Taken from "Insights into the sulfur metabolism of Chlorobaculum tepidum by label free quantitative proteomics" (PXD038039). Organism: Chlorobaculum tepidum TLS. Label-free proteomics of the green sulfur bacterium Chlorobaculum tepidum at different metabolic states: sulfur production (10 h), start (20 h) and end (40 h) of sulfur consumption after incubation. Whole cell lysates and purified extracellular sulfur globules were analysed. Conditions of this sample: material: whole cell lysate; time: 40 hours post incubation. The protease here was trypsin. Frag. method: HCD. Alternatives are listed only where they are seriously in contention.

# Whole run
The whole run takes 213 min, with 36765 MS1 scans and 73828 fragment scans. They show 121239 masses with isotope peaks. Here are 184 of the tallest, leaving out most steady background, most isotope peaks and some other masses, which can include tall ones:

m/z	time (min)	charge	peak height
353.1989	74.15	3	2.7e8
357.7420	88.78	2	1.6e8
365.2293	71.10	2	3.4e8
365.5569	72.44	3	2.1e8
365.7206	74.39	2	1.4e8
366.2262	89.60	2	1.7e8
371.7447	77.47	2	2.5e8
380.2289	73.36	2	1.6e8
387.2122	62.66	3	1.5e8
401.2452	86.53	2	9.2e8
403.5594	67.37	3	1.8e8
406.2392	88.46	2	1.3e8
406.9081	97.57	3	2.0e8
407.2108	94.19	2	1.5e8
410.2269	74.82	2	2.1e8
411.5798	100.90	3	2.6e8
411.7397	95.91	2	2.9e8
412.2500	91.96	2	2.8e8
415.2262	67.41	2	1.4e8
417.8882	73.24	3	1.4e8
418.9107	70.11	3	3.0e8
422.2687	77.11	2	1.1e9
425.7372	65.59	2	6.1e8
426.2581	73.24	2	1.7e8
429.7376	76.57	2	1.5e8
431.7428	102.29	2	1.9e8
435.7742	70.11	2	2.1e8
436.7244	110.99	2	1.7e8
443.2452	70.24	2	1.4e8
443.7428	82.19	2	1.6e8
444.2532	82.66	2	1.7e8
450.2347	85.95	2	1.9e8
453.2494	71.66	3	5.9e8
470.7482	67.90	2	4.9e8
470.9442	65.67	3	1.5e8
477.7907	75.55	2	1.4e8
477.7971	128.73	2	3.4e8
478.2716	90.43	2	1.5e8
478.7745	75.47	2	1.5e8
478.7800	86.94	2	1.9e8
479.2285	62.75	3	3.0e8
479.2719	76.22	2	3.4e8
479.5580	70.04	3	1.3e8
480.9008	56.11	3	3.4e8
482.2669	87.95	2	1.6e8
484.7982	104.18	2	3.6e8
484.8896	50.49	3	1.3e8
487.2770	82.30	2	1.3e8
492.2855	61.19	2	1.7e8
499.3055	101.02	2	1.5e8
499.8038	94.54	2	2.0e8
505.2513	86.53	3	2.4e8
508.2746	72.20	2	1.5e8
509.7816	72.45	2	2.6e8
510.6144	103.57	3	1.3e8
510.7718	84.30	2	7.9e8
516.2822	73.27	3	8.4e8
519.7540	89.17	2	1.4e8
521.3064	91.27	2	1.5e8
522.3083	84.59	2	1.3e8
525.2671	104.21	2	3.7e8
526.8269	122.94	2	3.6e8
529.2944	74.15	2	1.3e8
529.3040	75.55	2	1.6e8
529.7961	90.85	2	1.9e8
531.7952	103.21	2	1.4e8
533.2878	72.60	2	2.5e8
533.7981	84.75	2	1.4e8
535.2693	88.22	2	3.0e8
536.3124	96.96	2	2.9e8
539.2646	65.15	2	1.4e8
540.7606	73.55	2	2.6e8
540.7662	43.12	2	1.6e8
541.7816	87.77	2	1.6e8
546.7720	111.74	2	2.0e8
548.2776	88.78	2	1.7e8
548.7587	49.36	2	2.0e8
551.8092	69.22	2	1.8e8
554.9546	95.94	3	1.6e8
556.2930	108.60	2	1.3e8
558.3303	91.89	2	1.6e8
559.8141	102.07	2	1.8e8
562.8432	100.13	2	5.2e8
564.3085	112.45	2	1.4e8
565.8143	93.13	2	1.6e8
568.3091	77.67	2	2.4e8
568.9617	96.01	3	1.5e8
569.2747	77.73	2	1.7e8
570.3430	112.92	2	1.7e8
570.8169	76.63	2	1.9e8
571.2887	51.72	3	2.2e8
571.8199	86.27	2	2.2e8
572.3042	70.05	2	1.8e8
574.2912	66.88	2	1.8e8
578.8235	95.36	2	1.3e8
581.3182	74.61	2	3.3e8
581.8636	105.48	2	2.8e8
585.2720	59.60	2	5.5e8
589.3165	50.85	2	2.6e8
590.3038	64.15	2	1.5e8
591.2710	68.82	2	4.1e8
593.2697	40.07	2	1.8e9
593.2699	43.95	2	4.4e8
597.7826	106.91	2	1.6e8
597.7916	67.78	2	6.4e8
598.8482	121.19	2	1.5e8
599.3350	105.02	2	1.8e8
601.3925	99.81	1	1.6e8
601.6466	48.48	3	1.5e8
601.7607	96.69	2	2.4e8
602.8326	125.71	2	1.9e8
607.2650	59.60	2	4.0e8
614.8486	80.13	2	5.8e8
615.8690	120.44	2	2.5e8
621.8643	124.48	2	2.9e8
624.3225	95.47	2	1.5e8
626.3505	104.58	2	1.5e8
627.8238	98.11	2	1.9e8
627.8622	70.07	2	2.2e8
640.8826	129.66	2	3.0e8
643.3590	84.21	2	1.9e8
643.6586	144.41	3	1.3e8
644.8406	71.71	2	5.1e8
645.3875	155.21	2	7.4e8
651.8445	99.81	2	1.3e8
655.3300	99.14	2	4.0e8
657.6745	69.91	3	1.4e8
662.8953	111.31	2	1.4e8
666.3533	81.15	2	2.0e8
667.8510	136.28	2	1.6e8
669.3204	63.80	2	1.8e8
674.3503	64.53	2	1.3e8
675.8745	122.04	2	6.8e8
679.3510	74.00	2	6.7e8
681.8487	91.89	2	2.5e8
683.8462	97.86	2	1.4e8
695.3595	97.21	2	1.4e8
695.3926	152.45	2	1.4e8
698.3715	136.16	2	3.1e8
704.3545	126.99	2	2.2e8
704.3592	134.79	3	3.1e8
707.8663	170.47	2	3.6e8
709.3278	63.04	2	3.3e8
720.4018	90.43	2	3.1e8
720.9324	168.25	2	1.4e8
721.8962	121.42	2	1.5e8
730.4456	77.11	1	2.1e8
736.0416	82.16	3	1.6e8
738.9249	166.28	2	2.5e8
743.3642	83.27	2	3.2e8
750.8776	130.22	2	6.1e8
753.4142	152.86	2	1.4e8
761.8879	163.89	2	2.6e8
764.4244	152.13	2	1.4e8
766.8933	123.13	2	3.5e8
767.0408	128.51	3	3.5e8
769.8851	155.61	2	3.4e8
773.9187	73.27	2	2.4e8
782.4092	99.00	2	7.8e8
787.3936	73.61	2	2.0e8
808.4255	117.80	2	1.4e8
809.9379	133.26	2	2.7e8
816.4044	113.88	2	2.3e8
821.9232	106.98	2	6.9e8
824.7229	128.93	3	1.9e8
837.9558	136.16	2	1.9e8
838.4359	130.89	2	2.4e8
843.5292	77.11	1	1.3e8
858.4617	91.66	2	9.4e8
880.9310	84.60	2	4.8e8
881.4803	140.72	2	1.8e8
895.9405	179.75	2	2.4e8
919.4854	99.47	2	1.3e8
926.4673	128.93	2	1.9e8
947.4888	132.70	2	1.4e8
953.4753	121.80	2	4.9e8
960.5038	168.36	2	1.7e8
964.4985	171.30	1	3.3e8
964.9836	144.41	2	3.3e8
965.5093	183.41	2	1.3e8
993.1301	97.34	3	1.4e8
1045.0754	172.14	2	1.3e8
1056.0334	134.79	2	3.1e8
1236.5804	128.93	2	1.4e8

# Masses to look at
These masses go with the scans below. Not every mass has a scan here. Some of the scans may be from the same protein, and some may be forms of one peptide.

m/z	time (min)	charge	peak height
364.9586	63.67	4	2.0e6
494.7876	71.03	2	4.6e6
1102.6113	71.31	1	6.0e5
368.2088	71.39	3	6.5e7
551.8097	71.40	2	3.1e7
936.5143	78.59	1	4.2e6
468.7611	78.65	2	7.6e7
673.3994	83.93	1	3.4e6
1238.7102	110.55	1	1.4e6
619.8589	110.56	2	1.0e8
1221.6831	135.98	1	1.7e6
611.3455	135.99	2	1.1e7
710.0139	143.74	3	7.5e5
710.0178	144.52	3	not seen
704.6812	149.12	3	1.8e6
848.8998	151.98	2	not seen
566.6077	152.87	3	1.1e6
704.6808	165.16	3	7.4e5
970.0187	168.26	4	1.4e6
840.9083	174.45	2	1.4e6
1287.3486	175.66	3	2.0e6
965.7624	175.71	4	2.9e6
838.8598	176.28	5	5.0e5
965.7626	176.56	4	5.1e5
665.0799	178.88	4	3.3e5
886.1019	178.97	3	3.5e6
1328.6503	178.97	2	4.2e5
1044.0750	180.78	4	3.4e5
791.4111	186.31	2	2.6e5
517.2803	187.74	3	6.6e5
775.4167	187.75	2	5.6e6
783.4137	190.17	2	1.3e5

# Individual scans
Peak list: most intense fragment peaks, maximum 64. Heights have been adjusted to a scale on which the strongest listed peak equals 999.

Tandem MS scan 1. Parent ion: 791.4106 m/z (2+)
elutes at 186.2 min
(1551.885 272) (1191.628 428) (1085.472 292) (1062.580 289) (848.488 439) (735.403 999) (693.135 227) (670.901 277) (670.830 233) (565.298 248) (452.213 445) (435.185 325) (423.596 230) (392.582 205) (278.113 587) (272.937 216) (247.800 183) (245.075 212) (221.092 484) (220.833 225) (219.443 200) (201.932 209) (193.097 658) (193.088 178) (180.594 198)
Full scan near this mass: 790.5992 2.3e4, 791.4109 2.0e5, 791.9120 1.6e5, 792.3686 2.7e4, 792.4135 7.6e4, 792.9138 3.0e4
Candidate sequences:
  GYGIEDVIGLLW[Dioxidation]SK: probable
Peak labels: {"y3": 452.213, "y4": 565.298, "y6": 735.403, "y7": 848.488, "y9": 1062.580, "y10": 1191.628, "b2": 221.092, "b3": 278.113, "y3-NH3": 435.185, "a2": 193.097, "int(ED)": 245.075}

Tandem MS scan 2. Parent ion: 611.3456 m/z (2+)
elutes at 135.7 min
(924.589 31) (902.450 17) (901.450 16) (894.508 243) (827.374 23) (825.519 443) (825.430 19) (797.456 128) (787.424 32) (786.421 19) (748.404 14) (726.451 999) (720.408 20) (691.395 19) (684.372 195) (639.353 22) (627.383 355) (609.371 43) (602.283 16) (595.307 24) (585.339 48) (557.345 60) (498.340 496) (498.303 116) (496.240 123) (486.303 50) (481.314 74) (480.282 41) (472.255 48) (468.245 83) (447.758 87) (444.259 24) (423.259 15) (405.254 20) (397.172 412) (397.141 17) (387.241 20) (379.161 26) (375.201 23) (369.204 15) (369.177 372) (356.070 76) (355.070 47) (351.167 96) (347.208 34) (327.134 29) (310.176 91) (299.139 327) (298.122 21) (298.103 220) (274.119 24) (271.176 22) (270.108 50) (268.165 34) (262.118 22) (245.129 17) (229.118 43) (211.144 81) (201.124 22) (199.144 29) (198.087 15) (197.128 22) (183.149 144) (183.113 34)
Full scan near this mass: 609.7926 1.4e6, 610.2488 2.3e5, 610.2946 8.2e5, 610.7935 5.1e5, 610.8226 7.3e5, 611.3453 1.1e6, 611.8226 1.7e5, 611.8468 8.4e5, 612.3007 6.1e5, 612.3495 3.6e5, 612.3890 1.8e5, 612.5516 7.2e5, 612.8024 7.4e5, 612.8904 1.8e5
Candidate sequences:
  [Gln->pyro-Glu]-QGEVVVEPLIR: confident
Peak labels: {"y4": 498.340, "y5": 627.383, "y6": 726.451, "y7": 825.519, "y8": 924.589, "b3": 298.103, "b4": 397.172, "b5": 496.240, "b6": 595.307, "y2-NH3": 271.176, "y4-NH3": 481.314, "y5-H2O": 609.371, "b4-H2O": 379.161, "a3": 270.108, "a4": 369.177, "a5": 468.245, "int(PL-CO)": 183.149, "int(VV)": 199.144, "int(EV-CO)": 201.124, "int(PL)": 211.144, "int(EV)": 229.118}

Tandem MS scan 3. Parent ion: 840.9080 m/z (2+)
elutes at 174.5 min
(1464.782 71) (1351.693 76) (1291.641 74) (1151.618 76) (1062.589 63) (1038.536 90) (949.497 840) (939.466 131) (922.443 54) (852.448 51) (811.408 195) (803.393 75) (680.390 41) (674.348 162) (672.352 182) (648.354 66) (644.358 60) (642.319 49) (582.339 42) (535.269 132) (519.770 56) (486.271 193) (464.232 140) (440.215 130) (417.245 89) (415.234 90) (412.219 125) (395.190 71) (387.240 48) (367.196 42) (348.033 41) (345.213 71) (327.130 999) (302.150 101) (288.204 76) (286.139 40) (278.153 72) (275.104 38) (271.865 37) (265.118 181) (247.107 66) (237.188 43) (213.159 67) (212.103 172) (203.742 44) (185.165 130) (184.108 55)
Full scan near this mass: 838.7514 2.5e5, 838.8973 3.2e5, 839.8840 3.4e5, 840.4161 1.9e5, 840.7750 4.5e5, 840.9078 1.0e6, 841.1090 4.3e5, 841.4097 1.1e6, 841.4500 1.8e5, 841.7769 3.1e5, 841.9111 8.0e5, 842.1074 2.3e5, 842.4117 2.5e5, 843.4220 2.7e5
Candidate sequences:
  EYPNDIPGFLAWMK: confident
Peak labels: {"y2": 278.153, "y3": 464.232, "y4": 535.269, "y5": 648.354, "y7": 852.448, "y8": 949.497, "y9": 1062.589, "y11": 1291.641, "b2-H2O": 275.104, "a2": 265.118, "int(PGF)": 302.150, "int(PND)": 327.130, "int(IPGF)": 415.234, "int(PNDI)": 440.215, "int(PGFLA)": 486.271, "int(PGFLAW)": 672.352}

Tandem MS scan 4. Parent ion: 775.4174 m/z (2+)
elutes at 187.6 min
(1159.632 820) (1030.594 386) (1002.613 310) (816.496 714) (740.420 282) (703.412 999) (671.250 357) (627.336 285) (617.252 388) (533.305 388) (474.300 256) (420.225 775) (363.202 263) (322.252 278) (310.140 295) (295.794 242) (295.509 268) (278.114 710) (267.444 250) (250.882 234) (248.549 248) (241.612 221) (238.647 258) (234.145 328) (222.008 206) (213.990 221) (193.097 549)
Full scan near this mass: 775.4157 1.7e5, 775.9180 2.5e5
Against scan 1, the neutral mass is about 31.99 Da lighter. The peaks in common include that scan's b3. Shifted by that mass: scan 1's y3 to 420.225, y4 to 533.305, y6 to 703.412, y7 to 816.496, y9 to 1030.594.
Candidate sequences:
  GYGIEDVIGLLWSK: confident
Peak labels: {"y2": 234.145, "y3": 420.225, "y4": 533.305, "y6": 703.412, "y7": 816.496, "y9": 1030.594, "y10": 1159.632, "b3": 278.114, "b6-H2O": 617.252, "a2": 193.097}

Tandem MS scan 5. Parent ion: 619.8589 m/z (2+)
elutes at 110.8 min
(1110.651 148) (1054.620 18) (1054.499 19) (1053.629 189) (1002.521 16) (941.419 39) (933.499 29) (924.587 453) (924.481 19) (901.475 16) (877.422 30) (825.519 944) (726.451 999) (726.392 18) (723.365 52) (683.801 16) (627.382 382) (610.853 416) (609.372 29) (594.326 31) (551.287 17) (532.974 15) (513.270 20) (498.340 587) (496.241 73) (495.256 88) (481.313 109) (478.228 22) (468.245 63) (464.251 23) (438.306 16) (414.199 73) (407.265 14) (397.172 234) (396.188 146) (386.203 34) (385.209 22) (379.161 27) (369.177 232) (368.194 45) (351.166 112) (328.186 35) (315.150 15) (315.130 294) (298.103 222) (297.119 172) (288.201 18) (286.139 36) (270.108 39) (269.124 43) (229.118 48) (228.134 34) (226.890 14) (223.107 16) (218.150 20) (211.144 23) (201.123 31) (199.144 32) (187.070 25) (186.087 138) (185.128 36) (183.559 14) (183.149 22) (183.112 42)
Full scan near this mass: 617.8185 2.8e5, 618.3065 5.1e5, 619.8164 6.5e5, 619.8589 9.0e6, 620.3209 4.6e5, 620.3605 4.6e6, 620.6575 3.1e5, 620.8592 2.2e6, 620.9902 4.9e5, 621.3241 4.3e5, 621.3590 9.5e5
Against scan 2, the neutral mass is about 17.03 Da heavier. Shared peaks include scan 2's y4, y5, y6, y7 and y8. Moved by the same mass: scan 2's b3 to 315.130, b4 to 414.199, b5 to 513.270.
Candidate sequences:
  QGEVVVEPLIR: confident
Peak labels: {"y2": 288.201, "y4": 498.340, "y5": 627.382, "y6": 726.451, "y7": 825.519, "y8": 924.587, "y9": 1053.629, "y10": 1110.651, "b2": 186.087, "b3": 315.130, "b4": 414.199, "b5": 513.270, "y4-NH3": 481.313, "y5-H2O": 609.372, "b3-H2O": 297.119, "b3-NH3": 298.103, "b4-H2O": 396.188, "b4-NH3": 397.172, "b5-H2O": 495.256, "b5-NH3": 496.241, "b6-H2O": 594.326, "b7-H2O": 723.365, "b9-H2O": 933.499, "a4": 386.203, "p-H2O^2+": 610.853, "int(PL-CO)": 183.149, "int(GE)": 187.070, "int(VV)": 199.144, "int(EV-CO)": 201.123, "int(PL)": 211.144, "int(EV)": 229.118, "int(GEV)": 286.139, "int(EVV)": 328.186, "int(GEVV)": 385.209}

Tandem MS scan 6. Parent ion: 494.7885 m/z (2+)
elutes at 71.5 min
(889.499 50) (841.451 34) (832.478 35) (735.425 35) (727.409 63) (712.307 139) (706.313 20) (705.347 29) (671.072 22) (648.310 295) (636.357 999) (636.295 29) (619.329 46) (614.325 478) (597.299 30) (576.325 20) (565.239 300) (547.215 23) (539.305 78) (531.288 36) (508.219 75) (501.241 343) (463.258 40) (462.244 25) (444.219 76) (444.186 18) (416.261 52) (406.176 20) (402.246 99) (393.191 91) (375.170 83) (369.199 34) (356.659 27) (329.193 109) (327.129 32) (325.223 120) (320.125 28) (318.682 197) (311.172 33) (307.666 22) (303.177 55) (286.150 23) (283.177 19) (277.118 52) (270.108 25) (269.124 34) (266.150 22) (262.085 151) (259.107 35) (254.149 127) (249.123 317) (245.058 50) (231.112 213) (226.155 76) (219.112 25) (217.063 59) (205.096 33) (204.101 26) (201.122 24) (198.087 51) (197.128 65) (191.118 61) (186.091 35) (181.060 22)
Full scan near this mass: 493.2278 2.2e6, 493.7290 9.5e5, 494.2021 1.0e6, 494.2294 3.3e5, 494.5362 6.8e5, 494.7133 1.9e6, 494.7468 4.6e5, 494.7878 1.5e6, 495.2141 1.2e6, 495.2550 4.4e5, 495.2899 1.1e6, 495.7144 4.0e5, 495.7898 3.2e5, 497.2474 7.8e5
Candidate sequences:
  VGPVPGIGHR: confident
Peak labels: {"y3": 369.199, "y5": 539.305, "y6": 636.357, "y6^2+": 318.682, "y7": 735.425, "y8": 832.478, "y9": 889.499, "b3": 254.149, "y6-NH3": 619.329, "a3": 226.155, "int(PGIGH)": 462.244}

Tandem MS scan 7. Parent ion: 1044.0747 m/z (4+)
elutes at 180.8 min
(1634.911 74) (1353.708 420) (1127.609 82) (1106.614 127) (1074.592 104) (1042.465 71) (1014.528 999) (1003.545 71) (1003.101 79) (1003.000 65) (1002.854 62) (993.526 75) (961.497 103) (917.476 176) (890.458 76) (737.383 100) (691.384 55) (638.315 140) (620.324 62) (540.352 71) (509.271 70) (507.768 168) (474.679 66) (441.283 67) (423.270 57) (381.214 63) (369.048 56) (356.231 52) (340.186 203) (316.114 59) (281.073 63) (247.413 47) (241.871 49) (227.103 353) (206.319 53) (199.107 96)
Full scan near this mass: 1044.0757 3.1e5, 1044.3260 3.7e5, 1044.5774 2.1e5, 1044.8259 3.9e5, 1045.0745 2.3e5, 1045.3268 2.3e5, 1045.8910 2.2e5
Candidate sequences:
  AIKQVYEELLASGAIKPKPEIDEALLPELPPSVQEVMK: possible
Peak labels: {"y8": 917.476, "y9": 1014.528, "y9^2+": 507.768, "y10": 1127.609, "y12": 1353.708, "b4": 441.283, "b5": 540.352, "b8": 961.497, "b9": 1074.592, "y11-NH3^2+": 620.324, "b4-H2O": 423.270, "int(PE-CO)": 199.107, "int(PE)": 227.103, "int(DEA)": 316.114, "int(PEI)": 340.186, "int(KQV)": 356.231, "int(PPSV)": 381.214, "int(PPSVQ)": 509.271, "int(PPSVQE)": 638.315}

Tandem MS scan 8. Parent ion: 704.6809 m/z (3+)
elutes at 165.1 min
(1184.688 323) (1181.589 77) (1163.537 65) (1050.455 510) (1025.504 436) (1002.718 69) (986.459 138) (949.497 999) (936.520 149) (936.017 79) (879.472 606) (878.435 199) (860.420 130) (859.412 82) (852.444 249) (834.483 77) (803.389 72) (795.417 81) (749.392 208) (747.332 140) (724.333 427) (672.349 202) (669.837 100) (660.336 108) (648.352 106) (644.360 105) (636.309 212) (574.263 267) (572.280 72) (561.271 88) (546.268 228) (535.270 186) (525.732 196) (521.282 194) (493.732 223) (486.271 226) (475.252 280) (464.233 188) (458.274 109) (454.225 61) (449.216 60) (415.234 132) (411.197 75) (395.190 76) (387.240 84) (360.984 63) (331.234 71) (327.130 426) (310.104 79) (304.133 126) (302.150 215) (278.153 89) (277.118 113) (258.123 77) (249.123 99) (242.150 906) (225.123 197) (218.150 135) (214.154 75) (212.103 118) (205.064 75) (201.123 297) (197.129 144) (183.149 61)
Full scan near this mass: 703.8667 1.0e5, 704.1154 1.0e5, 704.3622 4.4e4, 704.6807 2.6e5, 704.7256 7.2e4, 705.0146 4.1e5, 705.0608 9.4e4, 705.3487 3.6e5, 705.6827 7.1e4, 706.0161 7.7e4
Against scan 3, the neutral mass is about 431.22 Da heavier. The peaks in common include scan 3's y2, y3, y4, y5, y7 and y8.
Candidate sequences:
  M[Oxidation]GVKEYPNDIPGFLAWMK: confident
Peak labels: {"y2": 278.153, "y3": 464.233, "y4": 535.270, "y5": 648.352, "y6": 795.417, "y7": 852.444, "y8": 949.497, "y8^2+": 475.252, "b2": 205.064, "b3": 304.133, "b5": 561.271, "b6": 724.333, "b7^2+": 411.197, "b9": 1050.455, "b9^2+": 525.732, "b10": 1163.537, "b6-CH4SO": 660.336, "b9-CH4SO": 986.459, "int(PGF)": 302.150, "int(PND)": 327.130, "int(IPGF)": 415.234, "int(PGFLA)": 486.271, "int(PGFLAW)": 672.349}

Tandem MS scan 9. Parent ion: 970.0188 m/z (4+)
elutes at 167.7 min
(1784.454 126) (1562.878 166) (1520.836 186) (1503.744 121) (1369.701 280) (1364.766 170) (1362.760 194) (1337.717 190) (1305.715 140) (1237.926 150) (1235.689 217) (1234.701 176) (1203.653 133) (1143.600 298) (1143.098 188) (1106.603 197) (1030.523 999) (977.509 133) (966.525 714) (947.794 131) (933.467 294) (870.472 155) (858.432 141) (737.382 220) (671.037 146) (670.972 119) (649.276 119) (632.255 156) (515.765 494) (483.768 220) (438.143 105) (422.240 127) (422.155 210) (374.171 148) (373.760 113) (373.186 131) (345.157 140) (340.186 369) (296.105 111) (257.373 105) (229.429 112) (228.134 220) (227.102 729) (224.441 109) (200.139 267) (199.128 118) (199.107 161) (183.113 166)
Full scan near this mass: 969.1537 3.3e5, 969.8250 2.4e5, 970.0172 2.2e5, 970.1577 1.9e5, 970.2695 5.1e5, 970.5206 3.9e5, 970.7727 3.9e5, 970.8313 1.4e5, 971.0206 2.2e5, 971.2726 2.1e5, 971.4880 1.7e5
Candidate sequences:
  QVYEELLASGAIKPKPEIDEALLPELPPSVQEVM[Oxidation]K: possible
Peak labels: {"y8": 933.467, "y9": 1030.523, "y9^2+": 515.765, "y10": 1143.600, "y12": 1369.701, "b2": 228.134, "b5": 649.276, "y9-CH4SO": 966.525, "y9-CH4SO^2+": 483.768, "b3-H2O": 373.186, "b3-NH3": 374.171, "b5-NH3": 632.255, "b7-NH3": 858.432, "a2": 200.139, "int(PEI)": 340.186, "int(YEE)": 422.155}

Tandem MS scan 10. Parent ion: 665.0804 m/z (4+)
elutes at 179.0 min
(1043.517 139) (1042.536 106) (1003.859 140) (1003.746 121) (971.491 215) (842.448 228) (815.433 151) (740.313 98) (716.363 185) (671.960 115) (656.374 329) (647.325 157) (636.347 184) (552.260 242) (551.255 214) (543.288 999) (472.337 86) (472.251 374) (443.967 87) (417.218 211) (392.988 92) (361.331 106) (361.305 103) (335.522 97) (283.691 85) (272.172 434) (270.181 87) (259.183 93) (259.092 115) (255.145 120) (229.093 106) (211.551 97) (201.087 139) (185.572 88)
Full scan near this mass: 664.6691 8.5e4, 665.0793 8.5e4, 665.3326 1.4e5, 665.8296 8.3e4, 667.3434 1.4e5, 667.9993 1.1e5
Candidate sequences:
  AVVM[Oxidation]IGEVGGNLEEEAAEWLAAEPR isolated at M+1: confident
Peak labels: {"y2": 272.172, "y4": 472.251, "y5": 543.288, "y6": 656.374, "y7": 842.448, "y8": 971.491, "y9": 1042.536, "b3": 270.181, "b4": 417.218, "b7": 716.363, "b8": 815.433, "b11": 1043.517, "y2-NH3": 255.145, "int(EA)": 201.087, "int(GGN)": 229.093, "int(EE)": 259.092}

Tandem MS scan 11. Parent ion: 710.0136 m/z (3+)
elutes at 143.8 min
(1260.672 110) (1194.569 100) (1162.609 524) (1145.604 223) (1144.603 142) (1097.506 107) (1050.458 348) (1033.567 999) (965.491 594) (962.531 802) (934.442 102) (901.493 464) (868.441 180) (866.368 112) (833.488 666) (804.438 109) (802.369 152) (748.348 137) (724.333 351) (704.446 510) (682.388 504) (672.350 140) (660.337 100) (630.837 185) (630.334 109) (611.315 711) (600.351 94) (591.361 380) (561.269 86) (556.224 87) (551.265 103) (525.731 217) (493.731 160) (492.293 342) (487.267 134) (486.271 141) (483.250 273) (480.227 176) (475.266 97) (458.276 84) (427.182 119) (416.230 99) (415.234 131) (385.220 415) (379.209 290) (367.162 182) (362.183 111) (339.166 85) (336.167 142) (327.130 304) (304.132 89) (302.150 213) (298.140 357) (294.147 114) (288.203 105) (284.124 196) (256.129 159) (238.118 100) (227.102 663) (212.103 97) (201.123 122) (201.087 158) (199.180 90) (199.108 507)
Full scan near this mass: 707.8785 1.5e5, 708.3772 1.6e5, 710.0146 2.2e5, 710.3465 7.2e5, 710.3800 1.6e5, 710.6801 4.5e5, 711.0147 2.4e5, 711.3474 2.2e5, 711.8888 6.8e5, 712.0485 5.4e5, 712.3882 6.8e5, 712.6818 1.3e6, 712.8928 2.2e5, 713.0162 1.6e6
Against scan 8, this peptide measures about 16.00 Da heavier. Recurring here: scan 8's b3, b5, b6, b9 and b9^2+. Shifted by that mass: that scan's y2 to 294.147, y3 to 480.227, y4 to 551.265, y7 to 868.441, y8 to 965.491.
Candidate sequences:
  M[Oxidation]GVKEYPNDIPGFLAWM[Oxidation]K: confident
Peak labels: {"y2": 294.147, "y3": 480.227, "y4": 551.265, "y7": 868.441, "y8": 965.491, "y8^2+": 483.250, "b3": 304.132, "b5": 561.269, "b6": 724.333, "b9": 1050.458, "b9^2+": 525.731, "y3-CH4SO": 416.230, "y4-CH4SO": 487.267, "y5-CH4SO": 600.351, "y7-CH4SO": 804.438, "y8-CH4SO": 901.493, "b6-CH4SO": 660.337}

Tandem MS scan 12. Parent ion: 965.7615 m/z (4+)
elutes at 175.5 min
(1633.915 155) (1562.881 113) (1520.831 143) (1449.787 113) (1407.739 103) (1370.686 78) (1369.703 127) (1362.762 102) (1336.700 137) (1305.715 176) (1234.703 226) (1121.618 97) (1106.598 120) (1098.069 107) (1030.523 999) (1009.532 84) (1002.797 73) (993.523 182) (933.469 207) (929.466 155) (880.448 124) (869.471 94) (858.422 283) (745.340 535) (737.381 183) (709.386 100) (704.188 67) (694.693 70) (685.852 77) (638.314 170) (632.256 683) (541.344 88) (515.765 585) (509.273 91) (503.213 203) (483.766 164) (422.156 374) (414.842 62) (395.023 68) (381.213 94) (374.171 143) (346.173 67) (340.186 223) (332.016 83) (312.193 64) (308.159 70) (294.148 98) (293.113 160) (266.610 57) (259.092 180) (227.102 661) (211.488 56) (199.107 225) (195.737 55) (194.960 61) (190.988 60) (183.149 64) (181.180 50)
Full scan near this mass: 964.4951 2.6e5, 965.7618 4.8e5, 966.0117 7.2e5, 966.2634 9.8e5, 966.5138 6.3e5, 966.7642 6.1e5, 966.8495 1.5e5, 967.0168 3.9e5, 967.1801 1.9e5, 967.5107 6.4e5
Candidate sequences:
  [Gln->pyro-Glu]-QVYEELLASGAIKPKPEIDEALLPELPPSVQEVM[Oxidation]K: probable
Peak labels: {"y2": 294.148, "y8": 933.469, "y9": 1030.523, "y9^2+": 515.765, "y12": 1369.703, "b3": 374.171, "b4": 503.213, "b5": 632.256, "b6": 745.340, "b7": 858.422, "b8": 929.466, "y8-CH4SO": 869.471, "y9-CH4SO^2+": 483.766, "a3": 346.173, "int(PE-CO)": 199.107, "int(PE)": 227.102, "int(EE)": 259.092, "int(YE)": 293.113, "int(PEI)": 340.186, "int(PPSV)": 381.213, "int(YEE)": 422.156, "int(PPSVQ)": 509.273, "int(PPSVQE)": 638.314}

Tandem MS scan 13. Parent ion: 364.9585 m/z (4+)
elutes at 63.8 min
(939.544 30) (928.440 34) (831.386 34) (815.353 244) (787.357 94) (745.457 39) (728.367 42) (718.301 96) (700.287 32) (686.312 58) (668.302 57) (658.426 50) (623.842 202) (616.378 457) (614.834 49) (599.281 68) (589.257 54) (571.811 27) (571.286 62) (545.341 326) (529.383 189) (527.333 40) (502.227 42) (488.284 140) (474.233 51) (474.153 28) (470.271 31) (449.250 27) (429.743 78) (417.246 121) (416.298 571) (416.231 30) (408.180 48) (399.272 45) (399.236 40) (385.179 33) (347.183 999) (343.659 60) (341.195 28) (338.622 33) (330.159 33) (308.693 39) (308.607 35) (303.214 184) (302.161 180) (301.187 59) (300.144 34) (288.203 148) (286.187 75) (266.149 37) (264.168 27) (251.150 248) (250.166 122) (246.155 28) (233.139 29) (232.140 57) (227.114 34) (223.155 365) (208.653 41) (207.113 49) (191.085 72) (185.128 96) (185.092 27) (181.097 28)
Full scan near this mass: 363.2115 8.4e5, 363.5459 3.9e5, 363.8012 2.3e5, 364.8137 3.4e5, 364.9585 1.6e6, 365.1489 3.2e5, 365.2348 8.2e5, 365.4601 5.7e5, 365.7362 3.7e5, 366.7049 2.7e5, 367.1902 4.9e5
Candidate sequences:
  LPSREESEIIKR: confident
Peak labels: {"y2": 303.214, "y3": 416.298, "y3^2+": 208.653, "y4": 529.383, "y5": 658.426, "y6": 745.457, "y10^2+": 623.842, "y10^3+": 416.231, "b8": 928.440, "y2-NH3": 286.187, "y3-NH3": 399.272, "y9-NH3^2+": 571.811, "y10-H2O^2+": 614.834, "int(PSR)": 341.195, "int(SREE)": 502.227, "int(PSREE)": 599.281, "int(PSREES)": 686.312}

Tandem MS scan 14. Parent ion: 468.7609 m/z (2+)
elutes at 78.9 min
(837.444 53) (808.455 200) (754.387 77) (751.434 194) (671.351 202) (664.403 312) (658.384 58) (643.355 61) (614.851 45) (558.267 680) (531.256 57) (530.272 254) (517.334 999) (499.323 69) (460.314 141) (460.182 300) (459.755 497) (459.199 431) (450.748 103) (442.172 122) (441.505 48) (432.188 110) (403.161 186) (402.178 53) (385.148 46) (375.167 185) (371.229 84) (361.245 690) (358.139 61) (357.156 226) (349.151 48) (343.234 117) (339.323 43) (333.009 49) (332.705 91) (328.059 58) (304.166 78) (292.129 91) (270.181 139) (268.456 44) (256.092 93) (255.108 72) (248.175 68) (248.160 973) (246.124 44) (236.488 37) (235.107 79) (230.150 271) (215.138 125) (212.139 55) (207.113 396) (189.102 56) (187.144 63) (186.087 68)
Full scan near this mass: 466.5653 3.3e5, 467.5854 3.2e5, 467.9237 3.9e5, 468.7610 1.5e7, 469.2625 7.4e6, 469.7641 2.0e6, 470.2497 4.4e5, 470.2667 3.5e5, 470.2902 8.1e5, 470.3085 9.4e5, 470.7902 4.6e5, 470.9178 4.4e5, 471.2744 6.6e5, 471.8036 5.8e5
Candidate sequences:
  QGSFGVLTK: confident
Peak labels: {"y2": 248.160, "y3": 361.245, "y4": 460.314, "y5": 517.334, "y6": 664.403, "y6^2+": 332.705, "y7": 751.434, "y8": 808.455, "b2": 186.087, "y2-H2O": 230.150, "y3-H2O": 343.234, "y5-H2O": 499.323, "b3-H2O": 255.108, "b3-NH3": 256.092, "b4-H2O": 402.178, "b4-NH3": 403.161, "b5-H2O": 459.199, "b5-NH3": 460.182, "b6-H2O": 558.267, "b7-H2O": 671.351, "p-H2O^2+": 459.755, "int(LT-CO)": 187.144, "int(SF-CO)": 207.113, "int(LT)": 215.138, "int(SF)": 235.107, "int(GVL)": 270.181, "int(GSF)": 292.129, "int(FGV)": 304.166, "int(GSFG)": 349.151, "int(GVLT)": 371.229}

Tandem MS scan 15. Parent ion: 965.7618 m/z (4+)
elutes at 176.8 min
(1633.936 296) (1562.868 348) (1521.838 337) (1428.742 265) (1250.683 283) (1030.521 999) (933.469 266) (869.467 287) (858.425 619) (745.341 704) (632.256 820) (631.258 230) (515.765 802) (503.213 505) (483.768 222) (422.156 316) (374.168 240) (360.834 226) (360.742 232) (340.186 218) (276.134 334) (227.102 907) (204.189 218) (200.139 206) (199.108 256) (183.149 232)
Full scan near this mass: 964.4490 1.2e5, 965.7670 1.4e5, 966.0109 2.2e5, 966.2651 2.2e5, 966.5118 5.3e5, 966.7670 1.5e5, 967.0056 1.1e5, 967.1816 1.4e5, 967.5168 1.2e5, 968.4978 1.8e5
Same precursor as scan 12. Recurring here: that scan's b3, b4, b5, b6, b7, y8, y9 and y9^2+.
Candidate sequences:
  [Gln->pyro-Glu]-QVYEELLASGAIKPKPEIDEALLPELPPSVQEVM[Oxidation]K: possible
Peak labels: {"y8": 933.469, "y9": 1030.521, "y9^2+": 515.765, "b3": 374.168, "b4": 503.213, "b5": 632.256, "b6": 745.341, "b7": 858.425, "y8-CH4SO": 869.467, "y9-CH4SO^2+": 483.768, "int(PE-CO)": 199.108, "int(PE)": 227.102, "int(PEI)": 340.186, "int(YEE)": 422.156}

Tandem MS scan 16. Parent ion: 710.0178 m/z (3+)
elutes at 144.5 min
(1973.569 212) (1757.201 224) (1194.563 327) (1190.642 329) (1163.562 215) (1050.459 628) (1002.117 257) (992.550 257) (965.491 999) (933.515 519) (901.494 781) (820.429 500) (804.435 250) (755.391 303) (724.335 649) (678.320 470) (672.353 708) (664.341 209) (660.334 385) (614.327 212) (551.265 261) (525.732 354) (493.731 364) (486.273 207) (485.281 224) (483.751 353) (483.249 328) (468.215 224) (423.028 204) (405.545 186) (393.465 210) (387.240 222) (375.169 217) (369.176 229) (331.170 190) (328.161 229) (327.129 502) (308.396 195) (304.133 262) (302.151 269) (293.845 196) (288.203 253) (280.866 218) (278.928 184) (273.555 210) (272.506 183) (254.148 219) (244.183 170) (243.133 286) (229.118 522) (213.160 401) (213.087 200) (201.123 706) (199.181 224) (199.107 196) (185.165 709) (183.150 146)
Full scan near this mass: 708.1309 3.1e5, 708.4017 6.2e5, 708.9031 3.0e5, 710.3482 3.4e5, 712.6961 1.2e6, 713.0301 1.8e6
The same precursor as scan 11. Recurring here: that scan's b3, b6, b9, b9^2+, y4, y8 and y8^2+.
Candidate sequences:
  M[Oxidation]GVKEYPNDIPGFLAWM[Oxidation]K: probable
Peak labels: {"y4": 551.265, "y8": 965.491, "y8^2+": 483.249, "b3": 304.133, "b6": 724.335, "b8^2+": 468.215, "b9": 1050.459, "b9^2+": 525.732, "y7-CH4SO": 804.435, "y8-CH4SO": 901.494, "b6-CH4SO": 660.334, "int(PGF)": 302.151, "int(PND)": 327.129, "int(YPN)": 375.169, "int(PGFLA)": 486.273, "int(PGFLAW)": 672.353, "y8^2+ isotope": 483.751}

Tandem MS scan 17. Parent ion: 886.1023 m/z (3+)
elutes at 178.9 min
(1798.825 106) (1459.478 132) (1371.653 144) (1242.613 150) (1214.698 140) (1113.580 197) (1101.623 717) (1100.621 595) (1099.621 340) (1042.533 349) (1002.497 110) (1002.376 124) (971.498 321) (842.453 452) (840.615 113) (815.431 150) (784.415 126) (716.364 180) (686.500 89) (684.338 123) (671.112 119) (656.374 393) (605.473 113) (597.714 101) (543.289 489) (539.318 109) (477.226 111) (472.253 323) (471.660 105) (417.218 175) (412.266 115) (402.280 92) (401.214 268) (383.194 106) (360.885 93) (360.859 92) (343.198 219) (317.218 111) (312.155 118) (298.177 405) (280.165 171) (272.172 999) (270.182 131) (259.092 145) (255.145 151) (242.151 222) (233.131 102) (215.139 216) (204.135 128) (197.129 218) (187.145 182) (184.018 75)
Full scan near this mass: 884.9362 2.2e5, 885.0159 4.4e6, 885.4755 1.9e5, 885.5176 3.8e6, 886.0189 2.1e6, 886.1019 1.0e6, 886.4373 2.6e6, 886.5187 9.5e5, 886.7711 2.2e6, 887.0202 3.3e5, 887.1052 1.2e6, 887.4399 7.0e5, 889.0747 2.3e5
Candidate sequences:
  AVVM[Oxidation]IGEVGGNLEEEAAEWLAAEPR: confident
Peak labels: {"y2": 272.172, "y3": 401.214, "y4": 472.253, "y5": 543.289, "y6": 656.374, "y7": 842.453, "y8": 971.498, "y9": 1042.533, "y10": 1113.580, "y11": 1242.613, "y12": 1371.653, "b3": 270.182, "b4": 417.218, "b7": 716.364, "b8": 815.431, "y2-NH3": 255.145, "int(EE)": 259.092}

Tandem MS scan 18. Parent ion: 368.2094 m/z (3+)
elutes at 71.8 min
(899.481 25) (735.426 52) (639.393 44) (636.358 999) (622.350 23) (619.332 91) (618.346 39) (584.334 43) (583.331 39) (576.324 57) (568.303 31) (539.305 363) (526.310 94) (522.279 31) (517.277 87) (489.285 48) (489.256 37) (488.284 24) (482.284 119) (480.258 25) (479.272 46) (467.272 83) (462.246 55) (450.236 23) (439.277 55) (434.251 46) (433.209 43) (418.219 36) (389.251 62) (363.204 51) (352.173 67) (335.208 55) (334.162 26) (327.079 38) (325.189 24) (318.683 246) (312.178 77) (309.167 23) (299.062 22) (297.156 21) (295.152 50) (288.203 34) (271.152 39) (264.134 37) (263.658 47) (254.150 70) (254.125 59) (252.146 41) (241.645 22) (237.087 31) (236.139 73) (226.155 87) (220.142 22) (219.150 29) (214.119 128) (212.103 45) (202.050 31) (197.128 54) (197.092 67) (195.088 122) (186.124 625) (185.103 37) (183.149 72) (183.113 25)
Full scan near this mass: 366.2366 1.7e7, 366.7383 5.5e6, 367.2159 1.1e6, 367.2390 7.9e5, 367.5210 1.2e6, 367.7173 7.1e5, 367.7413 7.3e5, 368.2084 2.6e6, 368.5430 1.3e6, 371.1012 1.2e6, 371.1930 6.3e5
Compared with scan 6, this peptide measures about 114.04 Da heavier. The peaks in common include that scan's y5, y6, y6^2+ and y7.
Candidate sequences:
  NVGPVPGIGHR: confident
Peak labels: {"y2": 312.178, "y3^2+": 185.103, "y4": 482.284, "y4^2+": 241.645, "y5": 539.305, "y6": 636.358, "y6^2+": 318.683, "y7": 735.426, "b2": 214.119, "y2-NH3": 295.152, "y3-NH3": 352.173, "y5-NH3": 522.279, "y6-NH3": 619.332, "b2-NH3": 197.092, "b5-NH3": 450.236, "a2": 186.124, "int(GH)": 195.088, "int(PV)": 197.128, "int(VGP)": 254.150, "int(PGIG)": 325.189, "int(PGIGH)": 462.246}

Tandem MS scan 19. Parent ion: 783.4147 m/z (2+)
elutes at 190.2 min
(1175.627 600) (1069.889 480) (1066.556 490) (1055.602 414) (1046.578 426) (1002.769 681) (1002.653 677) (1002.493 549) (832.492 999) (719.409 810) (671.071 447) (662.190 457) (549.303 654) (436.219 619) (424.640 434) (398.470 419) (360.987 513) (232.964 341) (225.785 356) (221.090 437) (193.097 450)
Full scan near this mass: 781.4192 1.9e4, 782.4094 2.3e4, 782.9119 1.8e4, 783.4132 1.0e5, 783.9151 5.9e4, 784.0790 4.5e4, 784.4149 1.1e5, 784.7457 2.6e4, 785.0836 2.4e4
Compared with scan 4, this peptide measures about 15.99 Da heavier. Moved by the same mass: scan 4's y3 to 436.219, y4 to 549.303, y6 to 719.409, y7 to 832.492, y9 to 1046.578.
Candidate sequences:
  GYGIEDVIGLLW[Oxidation]SK: likely
Peak labels: {"y3": 436.219, "y4": 549.303, "y6": 719.409, "y7": 832.492, "y9": 1046.578, "y10": 1175.627, "b2": 221.090, "a2": 193.097}

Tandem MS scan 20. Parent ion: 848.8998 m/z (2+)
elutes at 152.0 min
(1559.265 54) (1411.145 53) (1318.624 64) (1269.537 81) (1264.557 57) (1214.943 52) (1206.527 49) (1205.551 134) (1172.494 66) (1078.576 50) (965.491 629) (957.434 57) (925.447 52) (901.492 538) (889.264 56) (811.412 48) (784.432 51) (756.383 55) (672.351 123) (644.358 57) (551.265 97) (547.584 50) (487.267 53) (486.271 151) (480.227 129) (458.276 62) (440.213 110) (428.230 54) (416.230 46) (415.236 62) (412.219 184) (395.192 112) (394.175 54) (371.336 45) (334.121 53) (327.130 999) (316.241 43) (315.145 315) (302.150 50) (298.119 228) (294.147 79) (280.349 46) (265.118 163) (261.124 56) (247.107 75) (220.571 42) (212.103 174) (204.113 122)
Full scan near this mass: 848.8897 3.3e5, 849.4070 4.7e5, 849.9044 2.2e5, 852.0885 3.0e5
Compared with scan 3, this peptide measures about 15.98 Da heavier. Shifted by that mass: that scan's y3 to 480.227, y4 to 551.265, y8 to 965.491, y9 to 1078.576.
Candidate sequences:
  EYPNDIPGFLAWM[Oxidation]K: probable
Peak labels: {"y2": 294.147, "y3": 480.227, "y4": 551.265, "y6": 811.412, "y8": 965.491, "y9": 1078.576, "y3-CH4SO": 416.230, "y4-CH4SO": 487.267, "y8-CH4SO": 901.492, "a2": 265.118}

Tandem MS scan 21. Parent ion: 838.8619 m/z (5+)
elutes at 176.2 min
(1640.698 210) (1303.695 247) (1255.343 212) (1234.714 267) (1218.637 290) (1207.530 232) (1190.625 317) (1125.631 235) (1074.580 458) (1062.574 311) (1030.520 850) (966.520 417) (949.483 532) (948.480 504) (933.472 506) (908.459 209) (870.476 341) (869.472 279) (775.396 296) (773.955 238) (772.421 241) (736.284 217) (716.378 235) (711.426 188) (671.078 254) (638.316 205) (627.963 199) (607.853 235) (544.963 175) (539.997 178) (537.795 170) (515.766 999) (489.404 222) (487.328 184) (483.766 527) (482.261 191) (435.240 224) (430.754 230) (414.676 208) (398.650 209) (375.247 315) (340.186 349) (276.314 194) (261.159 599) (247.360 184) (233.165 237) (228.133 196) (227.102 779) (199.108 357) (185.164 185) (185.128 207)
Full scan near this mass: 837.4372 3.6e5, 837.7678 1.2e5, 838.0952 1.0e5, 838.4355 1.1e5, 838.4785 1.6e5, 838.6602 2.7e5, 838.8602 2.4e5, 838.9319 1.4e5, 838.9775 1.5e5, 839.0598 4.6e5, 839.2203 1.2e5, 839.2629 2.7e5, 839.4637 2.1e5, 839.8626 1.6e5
Candidate sequences:
  AIKQVYEELLASGAIKPKPEIDEALLPELPPSVQEVM[Oxidation]K isolated at M+1: possible
Peak labels: {"y8": 933.472, "y9": 1030.520, "y9^2+": 515.766, "b2": 185.128, "b9": 1074.580, "b9^2+": 537.795, "y7-CH4SO": 772.421, "y8-CH4SO": 869.472, "y9-CH4SO": 966.520, "y9-CH4SO^2+": 483.766, "int(PEI)": 340.186, "int(PPSVQE)": 638.316, "y8-CH4SO isotope": 870.476}

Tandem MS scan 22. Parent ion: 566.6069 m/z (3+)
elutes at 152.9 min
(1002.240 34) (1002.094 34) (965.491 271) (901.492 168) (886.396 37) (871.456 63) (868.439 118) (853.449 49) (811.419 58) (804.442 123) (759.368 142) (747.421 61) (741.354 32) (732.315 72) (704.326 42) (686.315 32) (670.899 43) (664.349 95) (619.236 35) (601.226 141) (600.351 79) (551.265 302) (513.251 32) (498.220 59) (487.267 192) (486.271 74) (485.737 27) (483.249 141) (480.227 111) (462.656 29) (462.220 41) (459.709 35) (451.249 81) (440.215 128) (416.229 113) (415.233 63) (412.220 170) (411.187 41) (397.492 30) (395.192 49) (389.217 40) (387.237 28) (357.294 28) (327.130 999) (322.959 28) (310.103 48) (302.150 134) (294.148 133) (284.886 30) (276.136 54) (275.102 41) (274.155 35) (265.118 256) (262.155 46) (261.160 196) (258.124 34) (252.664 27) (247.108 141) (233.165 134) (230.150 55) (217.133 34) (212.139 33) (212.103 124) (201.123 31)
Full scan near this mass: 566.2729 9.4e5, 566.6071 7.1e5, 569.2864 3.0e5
Candidate sequences:
  EYPNDIPGFLAWM[Oxidation]K isolated at M+1: confident
Peak labels: {"y2": 294.148, "y3": 480.227, "y4": 551.265, "y4^2+": 276.136, "y5": 664.349, "y6": 811.419, "y7": 868.439, "y8": 965.491, "y8^2+": 483.249, "b5": 619.236, "b6": 732.315, "b8": 886.396, "y2-CH4SO": 230.150, "y3-CH4SO": 416.229, "y3-H2O": 462.220, "y4-CH4SO": 487.267, "y5-CH4SO": 600.351, "y6-CH4SO": 747.421, "y7-CH4SO": 804.442, "y8-CH4SO": 901.492, "y8-CH4SO^2+": 451.249, "b2-H2O": 275.102, "b5-H2O": 601.226, "a2": 265.118, "a6": 704.326, "int(PGF)": 302.150, "int(PND)": 327.130, "int(GFLA)": 389.217, "int(IPGF)": 415.233, "int(PNDI)": 440.215, "int(PGFLA)": 486.271}

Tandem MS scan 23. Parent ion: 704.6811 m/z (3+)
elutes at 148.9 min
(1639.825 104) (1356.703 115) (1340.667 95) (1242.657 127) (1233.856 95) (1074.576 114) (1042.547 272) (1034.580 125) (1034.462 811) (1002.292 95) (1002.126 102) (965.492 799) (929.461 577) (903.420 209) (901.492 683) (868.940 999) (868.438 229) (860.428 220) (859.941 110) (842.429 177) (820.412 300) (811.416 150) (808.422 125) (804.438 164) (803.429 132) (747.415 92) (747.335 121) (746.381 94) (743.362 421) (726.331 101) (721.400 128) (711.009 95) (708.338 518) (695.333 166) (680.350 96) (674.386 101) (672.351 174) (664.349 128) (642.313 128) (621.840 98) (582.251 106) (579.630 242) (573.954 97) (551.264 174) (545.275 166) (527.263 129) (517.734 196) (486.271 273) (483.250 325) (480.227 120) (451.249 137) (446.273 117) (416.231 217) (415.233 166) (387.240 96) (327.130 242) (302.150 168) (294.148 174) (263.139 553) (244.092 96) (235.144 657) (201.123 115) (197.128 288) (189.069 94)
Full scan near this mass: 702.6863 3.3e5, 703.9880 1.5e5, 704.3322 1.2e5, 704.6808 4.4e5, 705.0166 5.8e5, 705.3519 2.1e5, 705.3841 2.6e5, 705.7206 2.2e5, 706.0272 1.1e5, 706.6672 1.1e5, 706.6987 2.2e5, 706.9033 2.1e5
Compared with scan 11, the neutral mass is about 16.00 Da lighter. The peaks in common include that scan's y2, y3, y4, y7, y8 and y8^2+. Moved by the same mass, divided by the ion's charge: that scan's b5 to 545.275, b6 to 708.338, b9 to 1034.462, b9^2+ to 517.734.
Candidate sequences:
  MGVKEYPNDIPGFLAWM[Oxidation]K: confident
Peak labels: {"y2": 294.148, "y3": 480.227, "y4": 551.264, "y5": 664.349, "y6": 811.416, "y7": 868.438, "y8": 965.492, "y8^2+": 483.250, "b2": 189.069, "b4": 416.231, "b5": 545.275, "b6": 708.338, "b9": 1034.462, "b9^2+": 517.734, "y6-CH4SO": 747.415, "y7-CH4SO": 804.438, "y8-CH4SO": 901.492, "y8-CH4SO^2+": 451.249, "b5-H2O": 527.263, "b12-H2O^2+": 642.313, "int(PGF)": 302.150, "int(PND)": 327.130, "int(IPGF)": 415.233, "int(PGFLA)": 486.271, "int(PGFLAW)": 672.351}

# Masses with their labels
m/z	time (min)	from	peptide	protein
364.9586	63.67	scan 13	LPSREESEIIKR	Citrate lyase, subunit2 (Q8KDG2)
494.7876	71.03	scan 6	VGPVPGIGHR	Citrate lyase, subunit2 (Q8KDG2)
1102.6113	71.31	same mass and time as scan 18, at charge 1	NVGPVPGIGHR	Citrate lyase, subunit2 (Q8KDG2)
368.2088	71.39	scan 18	NVGPVPGIGHR	Citrate lyase, subunit2 (Q8KDG2)
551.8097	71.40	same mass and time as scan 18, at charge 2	NVGPVPGIGHR	Citrate lyase, subunit2 (Q8KDG2)
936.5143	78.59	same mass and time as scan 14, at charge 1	QGSFGVLTK	Citrate lyase, subunit2 (Q8KDG2)
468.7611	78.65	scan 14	QGSFGVLTK	Citrate lyase, subunit2 (Q8KDG2)
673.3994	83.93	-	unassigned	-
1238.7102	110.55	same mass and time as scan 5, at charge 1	QGEVVVEPLIR	Citrate lyase, subunit2 (Q8KDG2)
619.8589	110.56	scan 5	QGEVVVEPLIR	Citrate lyase, subunit2 (Q8KDG2)
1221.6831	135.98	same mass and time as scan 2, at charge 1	[Gln->pyro-Glu]-QGEVVVEPLIR	Citrate lyase, subunit2 (Q8KDG2)
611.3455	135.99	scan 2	[Gln->pyro-Glu]-QGEVVVEPLIR	Citrate lyase, subunit2 (Q8KDG2)
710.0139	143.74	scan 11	M[Oxidation]GVKEYPNDIPGFLAWM[Oxidation]K	Citrate lyase, subunit2 (Q8KDG2)
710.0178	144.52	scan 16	M[Oxidation]GVKEYPNDIPGFLAWM[Oxidation]K	Citrate lyase, subunit2 (Q8KDG2)
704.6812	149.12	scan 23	MGVKEYPNDIPGFLAWM[Oxidation]K	Citrate lyase, subunit2 (Q8KDG2)
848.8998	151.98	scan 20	EYPNDIPGFLAWM[Oxidation]K	Citrate lyase, subunit2 (Q8KDG2)
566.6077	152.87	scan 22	EYPNDIPGFLAWM[Oxidation]K isolated at M+1	Citrate lyase, subunit2 (Q8KDG2)
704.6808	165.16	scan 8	M[Oxidation]GVKEYPNDIPGFLAWMK	Citrate lyase, subunit2 (Q8KDG2)
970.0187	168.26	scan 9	QVYEELLASGAIKPKPEIDEALLPELPPSVQEVM[Oxidation]K (uncertain)	Citrate lyase, subunit2 (Q8KDG2), if the peptide is right
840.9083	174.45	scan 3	EYPNDIPGFLAWMK	Citrate lyase, subunit2 (Q8KDG2)
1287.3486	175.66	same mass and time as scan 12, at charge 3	[Gln->pyro-Glu]-QVYEELLASGAIKPKPEIDEALLPELPPSVQEVM[Oxidation]K	Citrate lyase, subunit2 (Q8KDG2)
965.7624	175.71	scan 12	[Gln->pyro-Glu]-QVYEELLASGAIKPKPEIDEALLPELPPSVQEVM[Oxidation]K	Citrate lyase, subunit2 (Q8KDG2)
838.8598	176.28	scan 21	AIKQVYEELLASGAIKPKPEIDEALLPELPPSVQEVM[Oxidation]K isolated at M+1 (uncertain)	Citrate lyase, subunit2 (Q8KDG2), if the peptide is right
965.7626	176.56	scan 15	[Gln->pyro-Glu]-QVYEELLASGAIKPKPEIDEALLPELPPSVQEVM[Oxidation]K (uncertain)	Citrate lyase, subunit2 (Q8KDG2), if the peptide is right
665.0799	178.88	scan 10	AVVM[Oxidation]IGEVGGNLEEEAAEWLAAEPR isolated at M+1	Citrate lyase, subunit2 (Q8KDG2)
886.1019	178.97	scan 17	AVVM[Oxidation]IGEVGGNLEEEAAEWLAAEPR	Citrate lyase, subunit2 (Q8KDG2)
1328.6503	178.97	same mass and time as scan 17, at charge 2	AVVM[Oxidation]IGEVGGNLEEEAAEWLAAEPR	Citrate lyase, subunit2 (Q8KDG2)
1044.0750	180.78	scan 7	AIKQVYEELLASGAIKPKPEIDEALLPELPPSVQEVMK (uncertain)	Citrate lyase, subunit2 (Q8KDG2), if the peptide is right
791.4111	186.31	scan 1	GYGIEDVIGLLW[Dioxidation]SK	Citrate lyase, subunit2 (Q8KDG2)
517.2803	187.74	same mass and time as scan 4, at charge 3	GYGIEDVIGLLWSK	Citrate lyase, subunit2 (Q8KDG2)
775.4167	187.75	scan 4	GYGIEDVIGLLWSK	Citrate lyase, subunit2 (Q8KDG2)
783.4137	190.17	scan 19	GYGIEDVIGLLW[Oxidation]SK (uncertain)	Citrate lyase, subunit2 (Q8KDG2), if the peptide is right

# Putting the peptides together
- Scans 1, 2, 3, 4, 5, 6, 8, 10, 11, 12, 13, 14, 16, 17, 18, 20, 22 and 23: 10 peptides of Citrate lyase, subunit2 (CT1088, Q8KDG2). These scans cover residues 167-175, 225-249, 313-358, 383-396, 398-409, 465-482 and 484-494 of its 610 residues. Scans 7, 9, 15, 19 and 21 may belong here too.